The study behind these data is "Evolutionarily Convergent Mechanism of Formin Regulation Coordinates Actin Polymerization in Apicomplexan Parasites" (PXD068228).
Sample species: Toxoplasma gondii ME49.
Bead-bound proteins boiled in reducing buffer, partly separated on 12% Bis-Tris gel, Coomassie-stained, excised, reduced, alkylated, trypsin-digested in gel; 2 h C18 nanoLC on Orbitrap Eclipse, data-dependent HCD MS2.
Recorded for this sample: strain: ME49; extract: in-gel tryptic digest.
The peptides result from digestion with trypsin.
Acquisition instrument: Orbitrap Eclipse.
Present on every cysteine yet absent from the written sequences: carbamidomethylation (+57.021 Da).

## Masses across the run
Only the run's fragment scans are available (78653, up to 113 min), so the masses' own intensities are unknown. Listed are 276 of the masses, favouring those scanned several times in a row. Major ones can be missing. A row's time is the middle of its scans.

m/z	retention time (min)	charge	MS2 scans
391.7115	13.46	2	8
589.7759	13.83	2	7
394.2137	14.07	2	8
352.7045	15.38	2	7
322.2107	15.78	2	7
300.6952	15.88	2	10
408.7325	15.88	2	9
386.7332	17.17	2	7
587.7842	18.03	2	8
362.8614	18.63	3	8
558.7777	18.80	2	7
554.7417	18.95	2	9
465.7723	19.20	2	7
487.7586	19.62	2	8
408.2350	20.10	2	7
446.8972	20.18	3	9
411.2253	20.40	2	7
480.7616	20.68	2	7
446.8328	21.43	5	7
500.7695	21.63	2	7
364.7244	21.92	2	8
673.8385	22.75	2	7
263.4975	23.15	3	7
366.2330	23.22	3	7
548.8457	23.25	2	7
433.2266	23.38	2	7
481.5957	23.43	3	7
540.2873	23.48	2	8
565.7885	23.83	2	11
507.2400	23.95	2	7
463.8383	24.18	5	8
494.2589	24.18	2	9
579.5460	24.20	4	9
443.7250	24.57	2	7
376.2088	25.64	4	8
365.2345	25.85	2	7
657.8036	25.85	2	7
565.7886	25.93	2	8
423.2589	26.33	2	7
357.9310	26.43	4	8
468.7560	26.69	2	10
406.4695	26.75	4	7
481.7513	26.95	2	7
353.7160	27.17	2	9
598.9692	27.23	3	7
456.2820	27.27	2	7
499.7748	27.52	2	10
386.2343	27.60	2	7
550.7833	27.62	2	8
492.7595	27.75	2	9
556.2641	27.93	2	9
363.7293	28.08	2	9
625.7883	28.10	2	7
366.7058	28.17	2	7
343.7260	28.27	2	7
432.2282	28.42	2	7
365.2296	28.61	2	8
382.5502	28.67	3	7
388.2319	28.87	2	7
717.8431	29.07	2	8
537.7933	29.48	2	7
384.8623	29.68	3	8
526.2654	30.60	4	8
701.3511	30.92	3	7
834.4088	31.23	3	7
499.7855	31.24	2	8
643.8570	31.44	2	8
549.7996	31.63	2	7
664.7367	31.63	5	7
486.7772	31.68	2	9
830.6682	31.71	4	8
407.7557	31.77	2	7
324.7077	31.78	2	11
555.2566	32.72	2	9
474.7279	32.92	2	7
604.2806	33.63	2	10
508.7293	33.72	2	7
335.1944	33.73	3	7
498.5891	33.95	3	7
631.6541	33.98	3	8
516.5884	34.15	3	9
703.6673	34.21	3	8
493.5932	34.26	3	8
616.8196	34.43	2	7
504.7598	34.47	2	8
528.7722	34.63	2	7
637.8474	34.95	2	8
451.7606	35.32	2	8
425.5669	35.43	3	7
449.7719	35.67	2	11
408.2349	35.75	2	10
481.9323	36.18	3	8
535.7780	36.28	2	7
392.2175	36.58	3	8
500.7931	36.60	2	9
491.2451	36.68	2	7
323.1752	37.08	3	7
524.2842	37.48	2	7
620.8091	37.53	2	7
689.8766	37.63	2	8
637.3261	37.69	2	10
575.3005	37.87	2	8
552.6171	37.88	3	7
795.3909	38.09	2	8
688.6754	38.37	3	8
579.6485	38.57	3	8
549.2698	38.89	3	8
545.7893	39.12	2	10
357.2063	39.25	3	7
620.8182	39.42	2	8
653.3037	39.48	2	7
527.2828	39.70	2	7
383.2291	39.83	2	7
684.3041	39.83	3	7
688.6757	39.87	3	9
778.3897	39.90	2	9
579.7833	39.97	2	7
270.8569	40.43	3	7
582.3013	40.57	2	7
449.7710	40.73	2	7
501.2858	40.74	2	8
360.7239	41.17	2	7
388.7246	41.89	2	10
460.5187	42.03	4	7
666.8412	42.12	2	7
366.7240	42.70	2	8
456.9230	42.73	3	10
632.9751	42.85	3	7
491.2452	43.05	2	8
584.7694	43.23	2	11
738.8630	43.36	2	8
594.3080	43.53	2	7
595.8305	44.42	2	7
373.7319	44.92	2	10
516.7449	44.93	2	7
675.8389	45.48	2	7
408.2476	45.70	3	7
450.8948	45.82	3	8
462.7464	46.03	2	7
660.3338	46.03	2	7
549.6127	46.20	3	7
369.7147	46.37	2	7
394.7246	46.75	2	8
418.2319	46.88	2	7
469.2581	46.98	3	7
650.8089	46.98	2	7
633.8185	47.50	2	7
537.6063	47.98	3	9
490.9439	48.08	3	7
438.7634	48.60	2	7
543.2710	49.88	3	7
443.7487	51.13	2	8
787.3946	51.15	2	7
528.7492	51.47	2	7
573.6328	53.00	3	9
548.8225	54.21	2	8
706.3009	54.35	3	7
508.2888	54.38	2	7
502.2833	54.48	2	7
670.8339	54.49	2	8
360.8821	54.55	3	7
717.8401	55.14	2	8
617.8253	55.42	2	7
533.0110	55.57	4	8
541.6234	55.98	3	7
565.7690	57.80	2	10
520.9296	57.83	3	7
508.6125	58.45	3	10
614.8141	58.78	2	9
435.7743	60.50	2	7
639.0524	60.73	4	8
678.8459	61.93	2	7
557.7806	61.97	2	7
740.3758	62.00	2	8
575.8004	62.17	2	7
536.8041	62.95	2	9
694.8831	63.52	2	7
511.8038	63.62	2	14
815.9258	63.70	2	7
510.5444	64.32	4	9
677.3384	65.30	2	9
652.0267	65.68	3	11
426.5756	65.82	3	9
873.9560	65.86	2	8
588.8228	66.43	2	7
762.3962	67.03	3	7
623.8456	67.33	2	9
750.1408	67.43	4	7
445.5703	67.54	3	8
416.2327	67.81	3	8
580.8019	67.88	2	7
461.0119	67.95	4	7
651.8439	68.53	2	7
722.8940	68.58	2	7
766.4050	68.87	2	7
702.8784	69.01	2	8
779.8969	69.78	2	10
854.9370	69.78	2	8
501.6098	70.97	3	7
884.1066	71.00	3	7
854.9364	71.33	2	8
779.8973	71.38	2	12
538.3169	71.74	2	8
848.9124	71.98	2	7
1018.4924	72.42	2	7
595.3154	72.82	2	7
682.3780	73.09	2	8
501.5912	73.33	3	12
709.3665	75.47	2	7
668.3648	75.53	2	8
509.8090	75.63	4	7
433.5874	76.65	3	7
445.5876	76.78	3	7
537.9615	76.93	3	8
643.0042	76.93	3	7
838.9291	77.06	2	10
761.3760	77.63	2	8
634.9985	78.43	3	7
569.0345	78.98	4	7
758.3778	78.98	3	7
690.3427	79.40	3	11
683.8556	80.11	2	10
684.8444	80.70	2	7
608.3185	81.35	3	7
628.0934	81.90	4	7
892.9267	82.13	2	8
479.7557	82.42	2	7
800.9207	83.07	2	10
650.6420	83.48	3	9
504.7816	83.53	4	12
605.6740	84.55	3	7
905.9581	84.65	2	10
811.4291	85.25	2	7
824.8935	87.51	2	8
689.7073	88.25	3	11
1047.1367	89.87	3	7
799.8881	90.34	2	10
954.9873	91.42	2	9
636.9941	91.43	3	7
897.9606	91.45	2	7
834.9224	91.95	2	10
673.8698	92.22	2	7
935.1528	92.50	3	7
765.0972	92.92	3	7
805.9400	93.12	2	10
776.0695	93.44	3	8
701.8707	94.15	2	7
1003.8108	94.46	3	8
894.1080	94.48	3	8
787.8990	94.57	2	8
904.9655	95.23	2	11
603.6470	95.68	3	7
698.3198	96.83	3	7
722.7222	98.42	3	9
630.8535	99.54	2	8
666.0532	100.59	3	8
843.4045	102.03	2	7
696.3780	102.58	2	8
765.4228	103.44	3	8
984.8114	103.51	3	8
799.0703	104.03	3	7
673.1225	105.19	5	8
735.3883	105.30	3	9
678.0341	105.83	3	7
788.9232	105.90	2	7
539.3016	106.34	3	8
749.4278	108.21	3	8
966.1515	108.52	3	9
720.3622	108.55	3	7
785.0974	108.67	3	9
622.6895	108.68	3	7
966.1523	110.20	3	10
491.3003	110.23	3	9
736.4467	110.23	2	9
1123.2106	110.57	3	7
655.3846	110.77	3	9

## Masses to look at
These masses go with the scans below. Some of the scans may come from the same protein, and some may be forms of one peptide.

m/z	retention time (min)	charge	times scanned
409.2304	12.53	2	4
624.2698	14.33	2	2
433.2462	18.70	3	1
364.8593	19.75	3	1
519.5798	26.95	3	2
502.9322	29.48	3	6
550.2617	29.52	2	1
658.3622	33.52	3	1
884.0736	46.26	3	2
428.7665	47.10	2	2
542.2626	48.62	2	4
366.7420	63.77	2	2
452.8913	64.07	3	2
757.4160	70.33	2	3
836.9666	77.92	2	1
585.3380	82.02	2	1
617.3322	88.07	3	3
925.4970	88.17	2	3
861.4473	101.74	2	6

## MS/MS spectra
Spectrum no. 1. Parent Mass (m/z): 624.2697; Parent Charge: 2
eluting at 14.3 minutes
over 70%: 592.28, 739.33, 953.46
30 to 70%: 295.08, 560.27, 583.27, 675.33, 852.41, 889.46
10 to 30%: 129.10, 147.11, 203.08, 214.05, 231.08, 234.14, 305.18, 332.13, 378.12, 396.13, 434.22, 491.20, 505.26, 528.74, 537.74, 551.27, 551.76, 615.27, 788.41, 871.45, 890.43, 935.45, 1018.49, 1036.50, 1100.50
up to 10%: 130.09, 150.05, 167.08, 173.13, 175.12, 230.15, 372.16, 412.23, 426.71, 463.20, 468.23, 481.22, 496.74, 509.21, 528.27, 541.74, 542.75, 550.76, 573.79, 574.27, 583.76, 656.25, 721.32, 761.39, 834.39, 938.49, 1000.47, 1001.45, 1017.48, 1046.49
Peak identities: no ion series assigned
First choice: unassigned

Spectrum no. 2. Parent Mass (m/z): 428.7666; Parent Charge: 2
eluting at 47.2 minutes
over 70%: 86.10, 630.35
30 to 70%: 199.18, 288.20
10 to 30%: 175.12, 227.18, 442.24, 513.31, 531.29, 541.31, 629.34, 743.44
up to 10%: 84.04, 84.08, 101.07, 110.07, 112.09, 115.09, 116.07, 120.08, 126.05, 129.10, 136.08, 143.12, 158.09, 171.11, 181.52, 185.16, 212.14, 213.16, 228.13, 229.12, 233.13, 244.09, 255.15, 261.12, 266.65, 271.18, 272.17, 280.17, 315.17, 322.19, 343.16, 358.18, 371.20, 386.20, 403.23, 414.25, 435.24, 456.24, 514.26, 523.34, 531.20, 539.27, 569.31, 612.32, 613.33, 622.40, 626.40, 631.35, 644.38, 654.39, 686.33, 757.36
Peak identities: 175.12: y1 | 288.20: y2 | 403.23: y3 | 531.29: y4 | 630.35: y5 | 743.44: y6 | 227.18: b2 | 158.09: y1-NH3 | 271.18: y2-NH3 | 386.20: y3-NH3 | 514.26: y4-NH3 | 613.33: y5-NH3 | 199.18: a2 | 185.16: internal LV-CO | 213.16: internal LV | 228.13: internal VQ | 229.12: internal DL | 244.09: internal QD | 343.16: internal VQD | 84.04: imm(Q-NH3) | 86.10: imm(L/I) | 101.07: imm(Q) | 112.09: imm(R-NH3)
First choice: LLVQDLR
ID confidence: 99%
Protein: Brix domain-containing protein (TGME49_273840, S8GA78)

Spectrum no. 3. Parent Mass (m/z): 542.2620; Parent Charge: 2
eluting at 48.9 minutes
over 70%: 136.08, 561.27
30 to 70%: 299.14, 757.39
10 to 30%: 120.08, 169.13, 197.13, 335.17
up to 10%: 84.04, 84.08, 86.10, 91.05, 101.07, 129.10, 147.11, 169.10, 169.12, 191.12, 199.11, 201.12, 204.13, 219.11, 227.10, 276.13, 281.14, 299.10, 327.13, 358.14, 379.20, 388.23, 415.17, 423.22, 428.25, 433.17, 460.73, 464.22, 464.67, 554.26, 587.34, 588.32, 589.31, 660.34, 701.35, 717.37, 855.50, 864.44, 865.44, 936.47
Peak identities: 147.11: y1 | 204.13: y2 | 335.17: y3 | 464.22: y4 | 561.27: y5 | 281.14: y5++ | 660.34: y6 | 757.39: y7 | 379.20: y7++ | 460.73: y8++ | 327.13: b2 | 129.10: y1-H2O | 299.14: a2 | 169.13: internal PV-CO | 197.13: internal PV | 199.11: internal PE-CO | 227.10: internal PE | 358.14: internal PEM | 415.17: internal PEMG | 423.22: internal PVPE | 554.26: internal PVPEM | 84.04: imm(E-H2O) | 84.08: imm(K-NH3) | 136.08: imm(Y)
First choice: YYPVPEMGK
ID confidence: 99%
Protein: acid phosphatase (GAP50, A0A125YT84)

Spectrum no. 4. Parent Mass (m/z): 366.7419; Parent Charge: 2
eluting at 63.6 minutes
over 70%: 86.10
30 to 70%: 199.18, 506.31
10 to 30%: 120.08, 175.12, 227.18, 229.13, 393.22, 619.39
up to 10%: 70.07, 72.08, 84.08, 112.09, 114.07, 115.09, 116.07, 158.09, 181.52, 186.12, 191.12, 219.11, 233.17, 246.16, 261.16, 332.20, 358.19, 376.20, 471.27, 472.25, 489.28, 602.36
Peak identities: no ion series assigned
First choice: not identified

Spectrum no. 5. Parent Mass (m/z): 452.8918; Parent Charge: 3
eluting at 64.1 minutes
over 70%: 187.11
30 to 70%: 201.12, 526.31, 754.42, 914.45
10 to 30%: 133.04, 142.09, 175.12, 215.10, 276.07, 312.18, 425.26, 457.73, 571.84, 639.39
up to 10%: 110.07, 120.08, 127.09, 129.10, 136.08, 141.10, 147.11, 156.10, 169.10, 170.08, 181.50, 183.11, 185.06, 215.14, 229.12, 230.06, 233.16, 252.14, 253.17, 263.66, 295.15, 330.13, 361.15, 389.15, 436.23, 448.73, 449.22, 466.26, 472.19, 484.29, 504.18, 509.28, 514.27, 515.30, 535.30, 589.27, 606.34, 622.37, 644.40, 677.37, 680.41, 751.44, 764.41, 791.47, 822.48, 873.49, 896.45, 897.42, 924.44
Peak identities: 175.12: y1 | 312.18: y2 | 425.26: y3 | 526.31: y4 | 263.66: y4++ | 639.39: y5 | 754.42: y6 | 914.45: y7 | 457.73: y7++ | 514.27: y8++ | 215.10: b2 | 330.13: b3 | 295.15: y2-NH3 | 509.28: y4-NH3 | 622.37: y5-NH3 | 896.45: y7-H2O | 897.42: y7-NH3 | 448.73: y7-H2O++ | 449.22: y7-NH3++ | 187.11: a2 | 201.12: internal DI-CO | 215.14: internal IT | 229.12: internal DI | 276.07: internal CD | 389.15: internal DIC | 504.18: internal DICD | 110.07: imm(H) | 133.04: imm(C(cam))
First choice: DVDICDITLHR
ID confidence: 99%
Protein: Brix domain-containing protein (TGME49_273840, S8GA78)

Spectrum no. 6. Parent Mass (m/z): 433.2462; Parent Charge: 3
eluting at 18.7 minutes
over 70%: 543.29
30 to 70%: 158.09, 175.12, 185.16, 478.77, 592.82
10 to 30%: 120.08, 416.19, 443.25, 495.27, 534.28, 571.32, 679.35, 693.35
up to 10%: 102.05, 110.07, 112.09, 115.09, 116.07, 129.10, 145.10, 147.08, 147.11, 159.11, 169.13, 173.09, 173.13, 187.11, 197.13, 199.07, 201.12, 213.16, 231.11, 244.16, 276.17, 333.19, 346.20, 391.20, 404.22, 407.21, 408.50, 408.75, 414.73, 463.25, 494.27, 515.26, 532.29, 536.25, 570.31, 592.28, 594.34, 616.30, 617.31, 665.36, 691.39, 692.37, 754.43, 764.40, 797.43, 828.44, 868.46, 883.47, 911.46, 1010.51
Peak identities: 175.12: y1 | 443.25: y8++ | 478.77: y9++ | 543.29: y10++ | 592.82: y11++ | 213.16: b2 | 158.09: y1-NH3 | 797.43: y7-NH3 | 868.46: y8-NH3 | 534.28: y10-H2O++ | 404.22: b8-NH3++ | 185.16: a2 | 102.05: imm(E) | 112.09: imm(R-NH3)
First choice: LVEAASRPAVER
ID confidence: 99%
Protein: Brix domain-containing protein (TGME49_273840, S8GA78)

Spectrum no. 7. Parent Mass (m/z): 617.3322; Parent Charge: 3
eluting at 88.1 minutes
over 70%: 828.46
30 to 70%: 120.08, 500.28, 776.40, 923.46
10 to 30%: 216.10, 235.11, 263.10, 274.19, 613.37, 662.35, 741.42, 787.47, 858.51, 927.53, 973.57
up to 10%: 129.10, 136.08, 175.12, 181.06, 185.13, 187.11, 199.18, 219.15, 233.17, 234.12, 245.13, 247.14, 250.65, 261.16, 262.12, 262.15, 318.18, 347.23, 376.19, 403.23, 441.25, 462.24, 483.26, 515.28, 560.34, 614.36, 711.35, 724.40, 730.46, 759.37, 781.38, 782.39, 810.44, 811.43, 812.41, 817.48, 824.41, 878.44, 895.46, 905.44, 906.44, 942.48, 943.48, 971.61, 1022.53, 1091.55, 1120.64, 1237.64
Peak identities: 175.12: y1 | 274.19: y2 | 403.23: y3 | 500.28: y4 | 250.65: y4++ | 613.37: y5 | 741.42: y6 | 828.46: y7 | 927.53: y8 | 515.28: b5 | 662.35: b6 | 776.40: b7 | 923.46: b8 | 462.24: b8++ | 1022.53: b9 | 483.26: y4-NH3 | 724.40: y6-NH3 | 810.44: y7-H2O | 811.43: y7-NH3 | 759.37: b7-NH3 | 905.44: b8-H2O | 906.44: b8-NH3 | 1091.55: b10-H2O | 187.11: internal VS | 216.10: internal SQ | 219.15: internal FV-CO | 234.12: internal FN-CO | 247.14: internal FV | 262.12: internal FN | 120.08: imm(F)
First choice: KSIDAFNFVSQLPEVR
ID confidence: 99%
Protein: acid phosphatase (GAP50, A0A125YT84)

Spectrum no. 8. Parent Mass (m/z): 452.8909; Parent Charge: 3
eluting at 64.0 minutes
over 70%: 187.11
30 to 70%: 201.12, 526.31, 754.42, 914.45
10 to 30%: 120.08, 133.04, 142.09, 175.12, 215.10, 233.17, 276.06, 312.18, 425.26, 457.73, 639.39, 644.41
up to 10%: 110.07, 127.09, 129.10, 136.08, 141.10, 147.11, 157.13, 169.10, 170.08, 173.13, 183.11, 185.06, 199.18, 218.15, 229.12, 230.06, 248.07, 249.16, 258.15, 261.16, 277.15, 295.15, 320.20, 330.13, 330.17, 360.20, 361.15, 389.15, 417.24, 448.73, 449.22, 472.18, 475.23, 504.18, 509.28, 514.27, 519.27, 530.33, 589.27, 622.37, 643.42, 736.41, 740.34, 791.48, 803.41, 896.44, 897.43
The same precursor as scan 5 and at about the same time. Recurring here: that scan's y2, y3, y4, y5, y6, y7, y7++ and y8++.
Peak identities: 175.12: y1 | 312.18: y2 | 425.26: y3 | 526.31: y4 | 639.39: y5 | 320.20: y5++ | 754.42: y6 | 914.45: y7 | 457.73: y7++ | 514.27: y8++ | 215.10: b2 | 330.13: b3 | 295.15: y2-NH3 | 509.28: y4-NH3 | 622.37: y5-NH3 | 736.41: y6-H2O | 896.44: y7-H2O | 897.43: y7-NH3 | 448.73: y7-H2O++ | 449.22: y7-NH3++ | 187.11: a2 | 201.12: internal DI-CO | 229.12: internal DI | 248.07: internal CD-CO | 276.06: internal CD | 330.17: internal DIT | 389.15: internal DIC | 504.18: internal DICD | 110.07: imm(H) | 133.04: imm(C(cam))
First choice: DVDICDITLHR
ID confidence: 99%
Protein: Brix domain-containing protein (TGME49_273840, S8GA78)

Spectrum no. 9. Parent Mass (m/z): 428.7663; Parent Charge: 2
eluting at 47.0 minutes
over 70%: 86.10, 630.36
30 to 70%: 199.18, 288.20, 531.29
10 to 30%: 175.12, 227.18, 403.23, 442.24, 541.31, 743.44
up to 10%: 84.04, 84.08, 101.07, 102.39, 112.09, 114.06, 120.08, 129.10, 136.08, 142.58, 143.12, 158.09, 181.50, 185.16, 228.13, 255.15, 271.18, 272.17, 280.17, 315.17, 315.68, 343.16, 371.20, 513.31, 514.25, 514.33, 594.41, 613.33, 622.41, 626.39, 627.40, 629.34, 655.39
Same precursor as scan 2 and at about the same time. Shared peaks include that scan's b2, y1, y2, y3, y4, y5 and y6.
Peak identities: 175.12: y1 | 288.20: y2 | 403.23: y3 | 531.29: y4 | 630.36: y5 | 743.44: y6 | 227.18: b2 | 158.09: y1-NH3 | 271.18: y2-NH3 | 613.33: y5-NH3 | 199.18: a2 | 228.13: internal VQ | 343.16: internal VQD | 84.04: imm(Q-NH3) | 86.10: imm(L/I) | 101.07: imm(Q) | 112.09: imm(R-NH3)
First choice: LLVQDLR
ID confidence: 99%
Protein: Brix domain-containing protein (TGME49_273840, S8GA78)

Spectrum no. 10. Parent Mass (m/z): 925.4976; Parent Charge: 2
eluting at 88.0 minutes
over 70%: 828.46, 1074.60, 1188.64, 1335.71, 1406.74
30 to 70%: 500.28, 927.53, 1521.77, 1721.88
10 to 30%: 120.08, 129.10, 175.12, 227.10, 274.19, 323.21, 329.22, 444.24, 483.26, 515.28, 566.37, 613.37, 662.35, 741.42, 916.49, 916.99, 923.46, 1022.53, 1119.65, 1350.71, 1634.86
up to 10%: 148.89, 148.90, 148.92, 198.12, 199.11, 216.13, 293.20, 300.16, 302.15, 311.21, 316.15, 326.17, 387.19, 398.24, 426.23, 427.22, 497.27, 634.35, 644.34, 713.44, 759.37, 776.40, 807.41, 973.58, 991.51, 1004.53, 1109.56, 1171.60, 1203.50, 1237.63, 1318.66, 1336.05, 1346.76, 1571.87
Same neutral mass as scan 7, in a different charge state and at about the same time. Recurring here: that scan's b9, y1, y2, y4, y5, y6, y7 and y8.
Peak identities: 175.12: y1 | 274.19: y2 | 500.28: y4 | 613.37: y5 | 741.42: y6 | 828.46: y7 | 927.53: y8 | 1074.60: y9 | 1188.64: y10 | 1335.71: y11 | 1406.74: y12 | 1521.77: y13 | 1634.86: y14 | 1721.88: y15 | 216.13: b2 | 329.22: b3 | 444.24: b4 | 515.28: b5 | 662.35: b6 | 776.40: b7 | 923.46: b8 | 1022.53: b9 | 1109.56: b10 | 1237.63: b11 | 1350.71: b12 | 483.26: y4-NH3 | 1171.60: y10-NH3 | 198.12: b2-H2O | 199.11: b2-NH3 | 311.21: b3-H2O | 426.23: b4-H2O | 427.22: b4-NH3 | 497.27: b5-H2O | 644.34: b6-H2O | 759.37: b7-NH3 | 1004.53: b9-H2O | 634.35: a6 | 916.49: prec-H2O++ | 916.99: prec-NH3++ | 227.10: internal PE | 316.15: internal SID | 326.17: internal PEV | 387.19: internal SIDA | 120.08: imm(F)
First choice: KSIDAFNFVSQLPEVR
ID confidence: 99%
Protein: acid phosphatase (GAP50, A0A125YT84)

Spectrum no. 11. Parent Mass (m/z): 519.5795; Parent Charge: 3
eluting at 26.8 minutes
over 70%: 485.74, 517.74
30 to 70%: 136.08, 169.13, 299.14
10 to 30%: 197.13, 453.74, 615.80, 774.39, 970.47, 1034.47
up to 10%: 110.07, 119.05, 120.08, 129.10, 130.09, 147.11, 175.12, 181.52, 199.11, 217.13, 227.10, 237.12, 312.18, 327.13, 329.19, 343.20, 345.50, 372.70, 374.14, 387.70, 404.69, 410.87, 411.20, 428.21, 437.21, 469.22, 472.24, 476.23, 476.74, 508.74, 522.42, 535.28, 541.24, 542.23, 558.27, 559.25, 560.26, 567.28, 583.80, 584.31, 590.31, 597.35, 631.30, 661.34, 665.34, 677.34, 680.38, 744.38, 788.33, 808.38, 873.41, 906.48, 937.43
Against scan 3, this peptide measures about 473.21 Da heavier. Shared peaks include scan 3's b2. Shifted by that mass, divided by the ion's charge: scan 3's y3 to 808.38 (y7 here), y4 to 937.43 (y8 here), y5 to 1034.47 (y9 here), y5++ to 517.74 (y9++ here), y7++ to 615.80 (y11++ here).
Peak identities: 175.12: y1 | 329.19: y3 | 476.23: y4 | 661.34: y6 | 808.38: y7 | 404.69: y7++ | 937.43: y8 | 469.22: y8++ | 1034.47: y9 | 517.74: y9++ | 567.28: y10++ | 615.80: y11++ | 410.87: y11+++ | 327.13: b2 | 597.35: y6-CH4SO | 744.38: y7-CH4SO | 372.70: y7-CH4SO++ | 437.21: y8-CH4SO++ | 970.47: y9-CH4SO | 485.74: y9-CH4SO++ | 508.74: y9-H2O++ | 535.28: y10-CH4SO++ | 558.27: y10-H2O++ | 583.80: y11-CH4SO++ | 299.14: a2 | 169.13: internal PV-CO | 197.13: internal PV | 199.11: internal PE-CO | 227.10: internal PE | 374.14: internal PEM[Oxidation] | 559.25: internal PEM[Oxidation]GK | 136.08: imm(Y) | 411.20: y11+++ 13C
First choice: YYPVPEM[Oxidation]GKM[Oxidation]PGR
ID confidence: 99%
Protein: acid phosphatase (GAP50, A0A125YT84)

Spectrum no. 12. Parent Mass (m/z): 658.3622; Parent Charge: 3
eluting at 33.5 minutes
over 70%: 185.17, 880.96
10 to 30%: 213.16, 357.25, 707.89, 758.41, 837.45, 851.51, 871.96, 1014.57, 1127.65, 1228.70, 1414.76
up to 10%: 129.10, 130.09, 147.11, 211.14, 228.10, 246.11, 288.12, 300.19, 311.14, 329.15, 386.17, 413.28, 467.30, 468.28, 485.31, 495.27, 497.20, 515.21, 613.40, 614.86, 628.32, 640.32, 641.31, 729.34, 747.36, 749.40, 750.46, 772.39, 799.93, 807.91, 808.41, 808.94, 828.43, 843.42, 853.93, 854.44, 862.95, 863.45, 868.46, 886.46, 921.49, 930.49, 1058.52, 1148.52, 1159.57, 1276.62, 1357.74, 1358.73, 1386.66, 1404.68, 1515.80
Peak identities: 147.11: y1 | 357.25: y3 | 485.31: y4 | 613.40: y5 | 750.46: y6 | 851.51: y7 | 1014.57: y8 | 1127.65: y9 | 1228.70: y10 | 614.86: y10++ | 1357.74: y11 | 1414.76: y12 | 707.89: y12++ | 1515.80: y13 | 758.41: y13++ | 808.94: y14++ | 837.45: y15++ | 880.96: y16++ | 930.49: y17++ | 213.16: b2 | 300.19: b3 | 129.10: y1-H2O | 130.09: y1-NH3 | 467.30: y4-H2O | 468.28: y4-NH3 | 749.40: y13-H2O++ | 799.93: y14-H2O++ | 828.43: y15-H2O++ | 871.96: y16-H2O++ | 921.49: y17-H2O++ | 185.17: a2 | 211.14: internal PL | 228.10: internal SGT-H2O | 246.11: internal SGT | 288.12: internal TGE | 1358.73: y11 13C
First choice: LVSGTTGETLYTHKQPLK
ID confidence: 99%
Protein: acid phosphatase (GAP50, A0A125YT84)

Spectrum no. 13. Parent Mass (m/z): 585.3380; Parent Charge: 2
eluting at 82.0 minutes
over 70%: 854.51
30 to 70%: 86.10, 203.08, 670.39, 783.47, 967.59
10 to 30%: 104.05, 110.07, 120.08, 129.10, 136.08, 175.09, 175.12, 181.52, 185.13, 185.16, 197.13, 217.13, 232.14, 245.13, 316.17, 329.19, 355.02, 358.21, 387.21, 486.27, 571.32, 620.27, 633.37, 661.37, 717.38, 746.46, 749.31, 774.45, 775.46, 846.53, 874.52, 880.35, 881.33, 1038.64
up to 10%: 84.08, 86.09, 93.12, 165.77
Peak identities: 175.12: y1 | 329.19: y3 | 571.32: y5 | 670.39: y6 | 783.47: y7 | 854.51: y8 | 967.59: y9 | 1038.64: y10 | 203.08: b2 | 316.17: b3 | 387.21: b4 | 175.09: a2 | 185.13: internal AI | 86.10: imm(L/I) | 104.05: imm(M)
First choice: MAIALVELGPR
ID confidence: 99%
Protein: Brix domain-containing protein (TGME49_273840, S8GA78)

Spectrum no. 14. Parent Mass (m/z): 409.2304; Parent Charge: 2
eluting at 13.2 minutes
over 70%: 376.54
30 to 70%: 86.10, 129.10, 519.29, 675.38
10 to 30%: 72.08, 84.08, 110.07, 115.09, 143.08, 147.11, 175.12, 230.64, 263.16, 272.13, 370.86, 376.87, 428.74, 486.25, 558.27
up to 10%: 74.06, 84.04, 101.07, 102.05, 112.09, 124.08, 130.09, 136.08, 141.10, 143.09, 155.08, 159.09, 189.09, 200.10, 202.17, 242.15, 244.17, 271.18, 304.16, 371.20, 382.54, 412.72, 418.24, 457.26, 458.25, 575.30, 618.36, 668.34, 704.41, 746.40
Peak identities: 175.12: y1 | 418.24: y4 | 519.29: y5 | 618.36: y6 | 675.38: y7 | 143.08: b2 | 200.10: b3 | 115.09: a2 | 72.08: imm(V) | 74.06: imm(T) | 112.09: imm(R-NH3)
First choice: AAGVTSGVR
ID confidence: 99%
Protein: Brix domain-containing protein (TGME49_273840, S8GA78)

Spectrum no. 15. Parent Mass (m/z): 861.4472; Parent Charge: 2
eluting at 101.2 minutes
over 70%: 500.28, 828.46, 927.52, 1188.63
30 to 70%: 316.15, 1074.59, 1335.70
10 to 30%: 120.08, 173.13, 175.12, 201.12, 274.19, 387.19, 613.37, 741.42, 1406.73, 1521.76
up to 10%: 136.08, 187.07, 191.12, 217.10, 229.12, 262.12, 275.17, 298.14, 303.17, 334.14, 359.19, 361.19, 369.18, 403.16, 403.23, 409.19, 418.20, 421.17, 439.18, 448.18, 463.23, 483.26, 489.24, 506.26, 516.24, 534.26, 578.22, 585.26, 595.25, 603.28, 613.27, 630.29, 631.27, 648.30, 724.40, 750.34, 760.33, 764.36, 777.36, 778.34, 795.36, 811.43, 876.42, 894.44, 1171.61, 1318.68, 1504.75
Compared with scan 7, this peptide measures about 128.09 Da lighter. The peaks in common include that scan's y1, y2, y3, y4, y5, y6, y7 and y8. Shifted by that mass: that scan's b5 to 387.19 (b4 here), b6 to 534.26 (b5 here), b7 to 648.30 (b6 here), b8 to 795.36 (b7 here), b9 to 894.44 (b8 here).
Peak identities: 175.12: y1 | 274.19: y2 | 403.23: y3 | 500.28: y4 | 613.37: y5 | 741.42: y6 | 828.46: y7 | 927.52: y8 | 1074.59: y9 | 1188.63: y10 | 1335.70: y11 | 1406.73: y12 | 1521.76: y13 | 201.12: b2 | 316.15: b3 | 387.19: b4 | 534.26: b5 | 648.30: b6 | 795.36: b7 | 894.44: b8 | 483.26: y4-NH3 | 724.40: y6-NH3 | 811.43: y7-NH3 | 1171.61: y10-NH3 | 1318.68: y11-NH3 | 1504.75: y13-NH3 | 298.14: b3-H2O | 369.18: b4-H2O | 516.24: b5-H2O | 630.29: b6-H2O | 631.27: b6-NH3 | 777.36: b7-H2O | 778.34: b7-NH3 | 876.42: b8-H2O | 173.13: a2 | 359.19: a4 | 506.26: a5 | 187.07: internal DA | 229.12: internal ID | 262.12: internal FN | 334.14: internal DAF | 361.19: internal NFV | 409.19: internal FNF | 448.18: internal DAFN | 120.08: imm(F)
First choice: SIDAFNFVSQLPEVR
ID confidence: 99%
Protein: acid phosphatase (GAP50, A0A125YT84)

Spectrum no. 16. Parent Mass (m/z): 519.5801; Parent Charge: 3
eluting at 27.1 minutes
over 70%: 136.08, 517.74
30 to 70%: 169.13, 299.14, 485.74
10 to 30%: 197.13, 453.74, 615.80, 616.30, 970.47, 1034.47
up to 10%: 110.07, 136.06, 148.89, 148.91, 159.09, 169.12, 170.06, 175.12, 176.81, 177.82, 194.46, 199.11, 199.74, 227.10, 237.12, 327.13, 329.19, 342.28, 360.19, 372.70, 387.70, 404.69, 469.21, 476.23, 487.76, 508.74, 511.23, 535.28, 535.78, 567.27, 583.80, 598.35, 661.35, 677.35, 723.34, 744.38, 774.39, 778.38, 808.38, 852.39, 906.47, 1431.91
The same precursor as scan 11 and at about the same time. Shared peaks include that scan's y6, y7, y7++, y8++, y9, y9++, y10++ and y11++.
Peak identities: 175.12: y1 | 329.19: y3 | 476.23: y4 | 661.35: y6 | 808.38: y7 | 404.69: y7++ | 469.21: y8++ | 1034.47: y9 | 517.74: y9++ | 567.27: y10++ | 615.80: y11++ | 327.13: b2 | 744.38: y7-CH4SO | 372.70: y7-CH4SO++ | 970.47: y9-CH4SO | 485.74: y9-CH4SO++ | 508.74: y9-H2O++ | 535.28: y10-CH4SO++ | 583.80: y11-CH4SO++ | 299.14: a2 | 169.13: internal PV-CO | 197.13: internal PV | 199.11: internal PE-CO | 227.10: internal PE | 136.08: imm(Y) | 535.78: y10-CH4SO++ 13C | 616.30: y11++ 13C
First choice: YYPVPEM[Oxidation]GKM[Oxidation]PGR
ID confidence: 99%
Protein: acid phosphatase (GAP50, A0A125YT84)

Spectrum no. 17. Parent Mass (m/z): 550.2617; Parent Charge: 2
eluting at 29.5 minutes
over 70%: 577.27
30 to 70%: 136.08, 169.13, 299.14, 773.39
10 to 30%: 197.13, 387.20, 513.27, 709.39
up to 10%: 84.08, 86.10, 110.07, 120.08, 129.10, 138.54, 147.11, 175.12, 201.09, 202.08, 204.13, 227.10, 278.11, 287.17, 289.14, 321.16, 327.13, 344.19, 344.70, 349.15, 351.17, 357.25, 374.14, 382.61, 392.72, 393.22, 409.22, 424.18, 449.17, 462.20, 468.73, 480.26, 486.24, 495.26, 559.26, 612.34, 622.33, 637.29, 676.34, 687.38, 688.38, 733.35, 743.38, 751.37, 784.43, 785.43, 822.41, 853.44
Relative to scan 3, this peptide measures about 16.00 Da heavier. Shared peaks include scan 3's b2, y1 and y2. Moved by the same mass, divided by the ion's charge: that scan's y3 to 351.17, y5 to 577.27, y5++ to 289.14, y6 to 676.34, y7 to 773.39.
Peak identities: 147.11: y1 | 204.13: y2 | 351.17: y3 | 577.27: y5 | 289.14: y5++ | 676.34: y6 | 773.39: y7 | 387.20: y7++ | 468.73: y8++ | 327.13: b2 | 129.10: y1-H2O | 287.17: y3-CH4SO | 462.20: y4-H2O | 513.27: y5-CH4SO | 559.26: y5-H2O | 612.34: y6-CH4SO | 709.39: y7-CH4SO | 299.14: a2 | 169.13: internal PV-CO | 197.13: internal PV | 227.10: internal PE | 374.14: internal PEM[Oxidation] | 84.08: imm(K-NH3) | 136.08: imm(Y)
First choice: YYPVPEM[Oxidation]GK
ID confidence: 99%
Protein: acid phosphatase (GAP50, A0A125YT84)

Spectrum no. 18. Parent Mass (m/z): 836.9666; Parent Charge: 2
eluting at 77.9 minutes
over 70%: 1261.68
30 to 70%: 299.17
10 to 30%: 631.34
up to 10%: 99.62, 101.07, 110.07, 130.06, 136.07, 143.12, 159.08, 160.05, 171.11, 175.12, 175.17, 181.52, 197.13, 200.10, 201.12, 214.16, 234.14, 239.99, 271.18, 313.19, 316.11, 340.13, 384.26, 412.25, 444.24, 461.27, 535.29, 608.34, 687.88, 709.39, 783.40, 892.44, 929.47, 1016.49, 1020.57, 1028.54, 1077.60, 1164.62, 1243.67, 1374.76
Peak identities: 234.14: y2 | 461.27: y4 | 608.34: y5 | 709.39: y6 | 1020.57: y9 | 1077.60: y10 | 1164.62: y11 | 1261.68: y12 | 631.34: y12++ | 1374.76: y13 | 687.88: y13++ | 171.11: b2 | 299.17: b3 | 412.25: b4 | 444.24: y4-NH3 | 1243.67: y12-H2O | 143.12: a2 | 271.18: a3 | 384.26: a4 | 200.10: internal AQ | 101.07: imm(Q)
First choice: VAQLPSGPTLTFQVSK
ID confidence: 99%
Protein: Brix domain-containing protein (TGME49_273840, S8GA78)

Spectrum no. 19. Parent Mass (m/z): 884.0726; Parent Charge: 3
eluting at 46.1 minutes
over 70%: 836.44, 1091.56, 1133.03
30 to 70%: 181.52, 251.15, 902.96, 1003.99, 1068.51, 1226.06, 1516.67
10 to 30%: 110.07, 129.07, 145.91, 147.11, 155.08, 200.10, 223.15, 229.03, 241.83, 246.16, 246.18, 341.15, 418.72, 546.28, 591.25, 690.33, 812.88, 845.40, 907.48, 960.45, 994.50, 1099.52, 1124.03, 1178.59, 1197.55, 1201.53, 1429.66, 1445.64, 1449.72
Peak identities: 147.11: y1 | 246.18: y2 | 836.44: y7 | 418.72: y7++ | 907.48: y8 | 994.50: y9 | 1091.56: y10 | 546.28: y10++ | 1178.59: y11 | 1449.72: y14 | 902.96: y17++ | 1003.99: y19++ | 1068.51: y20++ | 1133.03: y21++ | 1197.55: y22++ | 1226.06: y23++ | 129.07: b2 | 200.10: b3 | 1124.03: y21-H2O++ | 690.33: internal PCSFVV
First choice: GAAGEEESDARQPSSSPSAPCSFVVK
ID confidence: 99%
Protein: Brix domain-containing protein (TGME49_273840, S8GA78)

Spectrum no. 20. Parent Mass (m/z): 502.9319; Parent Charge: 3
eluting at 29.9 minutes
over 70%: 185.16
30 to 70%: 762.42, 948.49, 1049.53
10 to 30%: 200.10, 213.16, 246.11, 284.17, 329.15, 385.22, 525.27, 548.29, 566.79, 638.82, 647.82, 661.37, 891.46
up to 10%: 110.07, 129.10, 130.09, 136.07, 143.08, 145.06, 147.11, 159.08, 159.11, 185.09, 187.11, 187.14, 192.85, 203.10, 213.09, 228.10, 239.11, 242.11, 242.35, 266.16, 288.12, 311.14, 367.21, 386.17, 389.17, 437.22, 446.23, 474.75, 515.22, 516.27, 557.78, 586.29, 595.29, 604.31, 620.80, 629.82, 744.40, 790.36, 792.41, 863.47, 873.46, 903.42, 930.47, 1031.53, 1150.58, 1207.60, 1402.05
Compared with scan 12, the neutral mass is about 466.29 Da lighter. Shared peaks include that scan's b2 and y1. Shifted by that mass: that scan's y6 to 284.17 (y2 here), y7 to 385.22 (y3 here), y8 to 548.29 (y4 here), y9 to 661.37 (y5 here), y10 to 762.42 (y6 here).
Peak identities: 147.11: y1 | 284.17: y2 | 385.22: y3 | 548.29: y4 | 661.37: y5 | 762.42: y6 | 891.46: y7 | 446.23: y7++ | 948.49: y8 | 474.75: y8++ | 1049.53: y9 | 525.27: y9++ | 1150.58: y10 | 1207.60: y11 | 604.31: y11++ | 647.82: y12++ | 213.16: b2 | 129.10: y1-H2O | 130.09: y1-NH3 | 266.16: y2-H2O | 744.40: y6-H2O | 873.46: y7-H2O | 930.47: y8-H2O | 516.27: y9-H2O++ | 566.79: y10-H2O++ | 638.82: y12-H2O++ | 185.16: a2 | 145.06: internal SG | 159.08: internal GT | 159.11: internal VS-CO | 187.11: internal VS | 228.10: internal SGT-H2O | 239.11: internal TH | 246.11: internal SGT | 288.12: internal TGE | 389.17: internal TTGE | 110.07: imm(H) | 136.07: imm(Y)
First choice: LVSGTTGETLYTHK
ID confidence: 99%
Protein: acid phosphatase (GAP50, A0A125YT84)

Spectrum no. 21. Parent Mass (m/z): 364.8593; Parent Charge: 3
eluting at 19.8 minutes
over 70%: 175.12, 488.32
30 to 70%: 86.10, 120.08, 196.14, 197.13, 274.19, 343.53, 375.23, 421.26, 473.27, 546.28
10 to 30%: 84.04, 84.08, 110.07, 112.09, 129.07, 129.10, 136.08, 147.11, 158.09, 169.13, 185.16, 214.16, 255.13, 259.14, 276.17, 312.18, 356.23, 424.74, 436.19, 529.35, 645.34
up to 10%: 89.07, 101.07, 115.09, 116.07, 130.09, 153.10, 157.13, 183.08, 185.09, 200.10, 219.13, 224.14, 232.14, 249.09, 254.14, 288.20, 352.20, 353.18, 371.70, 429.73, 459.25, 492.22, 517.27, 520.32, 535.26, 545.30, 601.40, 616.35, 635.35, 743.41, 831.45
Peak identities: 175.12: y1 | 274.19: y2 | 421.26: y3 | 520.32: y4 | 635.35: y5 | 424.74: y7++ | 473.27: y8++ | 158.09: y1-NH3 | 831.45: y7-NH3 | 343.53: prec-CH4SO+++ | 112.09: imm(R-NH3) | 120.08: imm(F)
First choice: M[Oxidation]PGRDVFVR
ID confidence: 99%
Protein: acid phosphatase (GAP50, A0A125YT84)

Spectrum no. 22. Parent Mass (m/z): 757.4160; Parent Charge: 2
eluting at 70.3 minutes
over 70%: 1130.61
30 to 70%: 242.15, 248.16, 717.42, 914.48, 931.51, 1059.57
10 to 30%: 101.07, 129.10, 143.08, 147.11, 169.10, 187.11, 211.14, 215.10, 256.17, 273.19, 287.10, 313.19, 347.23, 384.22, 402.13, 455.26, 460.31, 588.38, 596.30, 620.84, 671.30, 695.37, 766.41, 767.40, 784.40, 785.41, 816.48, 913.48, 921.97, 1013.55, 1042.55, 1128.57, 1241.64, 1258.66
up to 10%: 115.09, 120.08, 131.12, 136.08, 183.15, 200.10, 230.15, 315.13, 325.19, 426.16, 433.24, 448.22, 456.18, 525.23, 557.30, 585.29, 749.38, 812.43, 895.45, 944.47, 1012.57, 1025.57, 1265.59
Peak identities: 147.11: y1 | 248.16: y2 | 347.23: y3 | 460.31: y4 | 588.38: y5 | 717.42: y6 | 816.48: y7 | 931.51: y8 | 1059.57: y9 | 1130.61: y10 | 1258.66: y11 | 143.08: b2 | 256.17: b3 | 384.22: b4 | 455.26: b5 | 129.10: y1-H2O | 230.15: y2-H2O | 914.48: y8-NH3 | 1042.55: y9-NH3 | 557.30: y10-NH3++ | 1241.64: y11-NH3 | 620.84: y11-H2O++ | 115.09: a2 | 187.11: internal DV-CO | 200.10: internal QA | 215.10: internal DV | 242.15: internal LQ | 313.19: internal ALQ | 315.13: internal AQD | 101.07: imm(Q)
First choice: AALQAQDVEQLVTK
ID confidence: 99%
Protein: Brix domain-containing protein (TGME49_273840, S8GA78)

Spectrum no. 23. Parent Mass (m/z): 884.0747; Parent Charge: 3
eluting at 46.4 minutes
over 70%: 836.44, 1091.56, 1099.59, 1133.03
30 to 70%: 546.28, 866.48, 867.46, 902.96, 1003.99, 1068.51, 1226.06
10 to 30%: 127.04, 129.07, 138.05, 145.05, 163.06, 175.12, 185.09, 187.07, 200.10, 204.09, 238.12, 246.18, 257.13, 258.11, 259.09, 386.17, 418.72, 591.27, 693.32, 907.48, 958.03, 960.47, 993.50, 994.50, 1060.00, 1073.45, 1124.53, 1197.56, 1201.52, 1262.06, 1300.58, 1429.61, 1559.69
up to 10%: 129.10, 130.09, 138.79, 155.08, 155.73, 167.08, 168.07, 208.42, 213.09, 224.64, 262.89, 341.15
The same precursor as scan 19 and at about the same time. The peaks in common include scan 19's y10, y10++, y17++, y19++, y20++, y21++, y22++ and y23++.
Peak identities: 246.18: y2 | 836.44: y7 | 418.72: y7++ | 907.48: y8 | 994.50: y9 | 1091.56: y10 | 546.28: y10++ | 902.96: y17++ | 960.47: y18++ | 1003.99: y19++ | 1068.51: y20++ | 1133.03: y21++ | 1197.56: y22++ | 1226.06: y23++ | 129.07: b2 | 200.10: b3 | 257.13: b4 | 386.17: b5 | 1073.45: b11 | 1201.52: b12 | 129.10: y1-H2O | 130.09: y1-NH3 | 1060.00: y20-NH3++ | 1124.53: y21-NH3++ | 167.08: internal PS-H2O | 185.09: internal PS | 187.07: internal GE | 258.11: internal AGE | 259.09: internal EE | 591.27: internal PCSFV
First choice: GAAGEEESDARQPSSSPSAPCSFVVK
ID confidence: 99%
Protein: Brix domain-containing protein (TGME49_273840, S8GA78)

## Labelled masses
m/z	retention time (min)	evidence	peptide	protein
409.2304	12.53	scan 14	AAGVTSGVR	Brix domain-containing protein (S8GA78)
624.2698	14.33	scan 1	unknown	-
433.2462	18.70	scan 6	LVEAASRPAVER	Brix domain-containing protein (S8GA78)
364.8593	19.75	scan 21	M[Oxidation]PGRDVFVR	GAP50
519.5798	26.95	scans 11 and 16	YYPVPEM[Oxidation]GKM[Oxidation]PGR	GAP50
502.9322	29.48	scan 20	LVSGTTGETLYTHK	GAP50
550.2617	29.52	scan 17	YYPVPEM[Oxidation]GK	GAP50
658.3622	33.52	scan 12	LVSGTTGETLYTHKQPLK	GAP50
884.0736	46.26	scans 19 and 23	GAAGEEESDARQPSSSPSAPCSFVVK	Brix domain-containing protein (S8GA78)
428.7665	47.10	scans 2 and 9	LLVQDLR	Brix domain-containing protein (S8GA78)
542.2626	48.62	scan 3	YYPVPEMGK	GAP50
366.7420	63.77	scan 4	unknown	-
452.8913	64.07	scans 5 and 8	DVDICDITLHR	Brix domain-containing protein (S8GA78)
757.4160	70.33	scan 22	AALQAQDVEQLVTK	Brix domain-containing protein (S8GA78)
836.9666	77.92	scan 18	VAQLPSGPTLTFQVSK	Brix domain-containing protein (S8GA78)
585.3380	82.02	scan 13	MAIALVELGPR	Brix domain-containing protein (S8GA78)
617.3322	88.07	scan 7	KSIDAFNFVSQLPEVR	GAP50
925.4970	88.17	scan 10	KSIDAFNFVSQLPEVR	GAP50
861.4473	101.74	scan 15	SIDAFNFVSQLPEVR	GAP50

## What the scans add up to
- Scans 2, 5, 6, 8, 9, 13, 14, 18, 19, 22 and 23: 8 peptides of Brix domain-containing protein (TGME49_273840, S8GA78). These scans cover residues 17-42, 52-58, 106-121, 173-186, 239-247, 249-260, 312-322 and 407-417 of its 673 residues.
- Scans 3, 7, 10, 11, 12, 15, 16, 17, 20 and 21: 7 peptides of acid phosphatase (GAP50, A0A125YT84). These scans cover residues 348-365 and 371-404 of its 431 residues.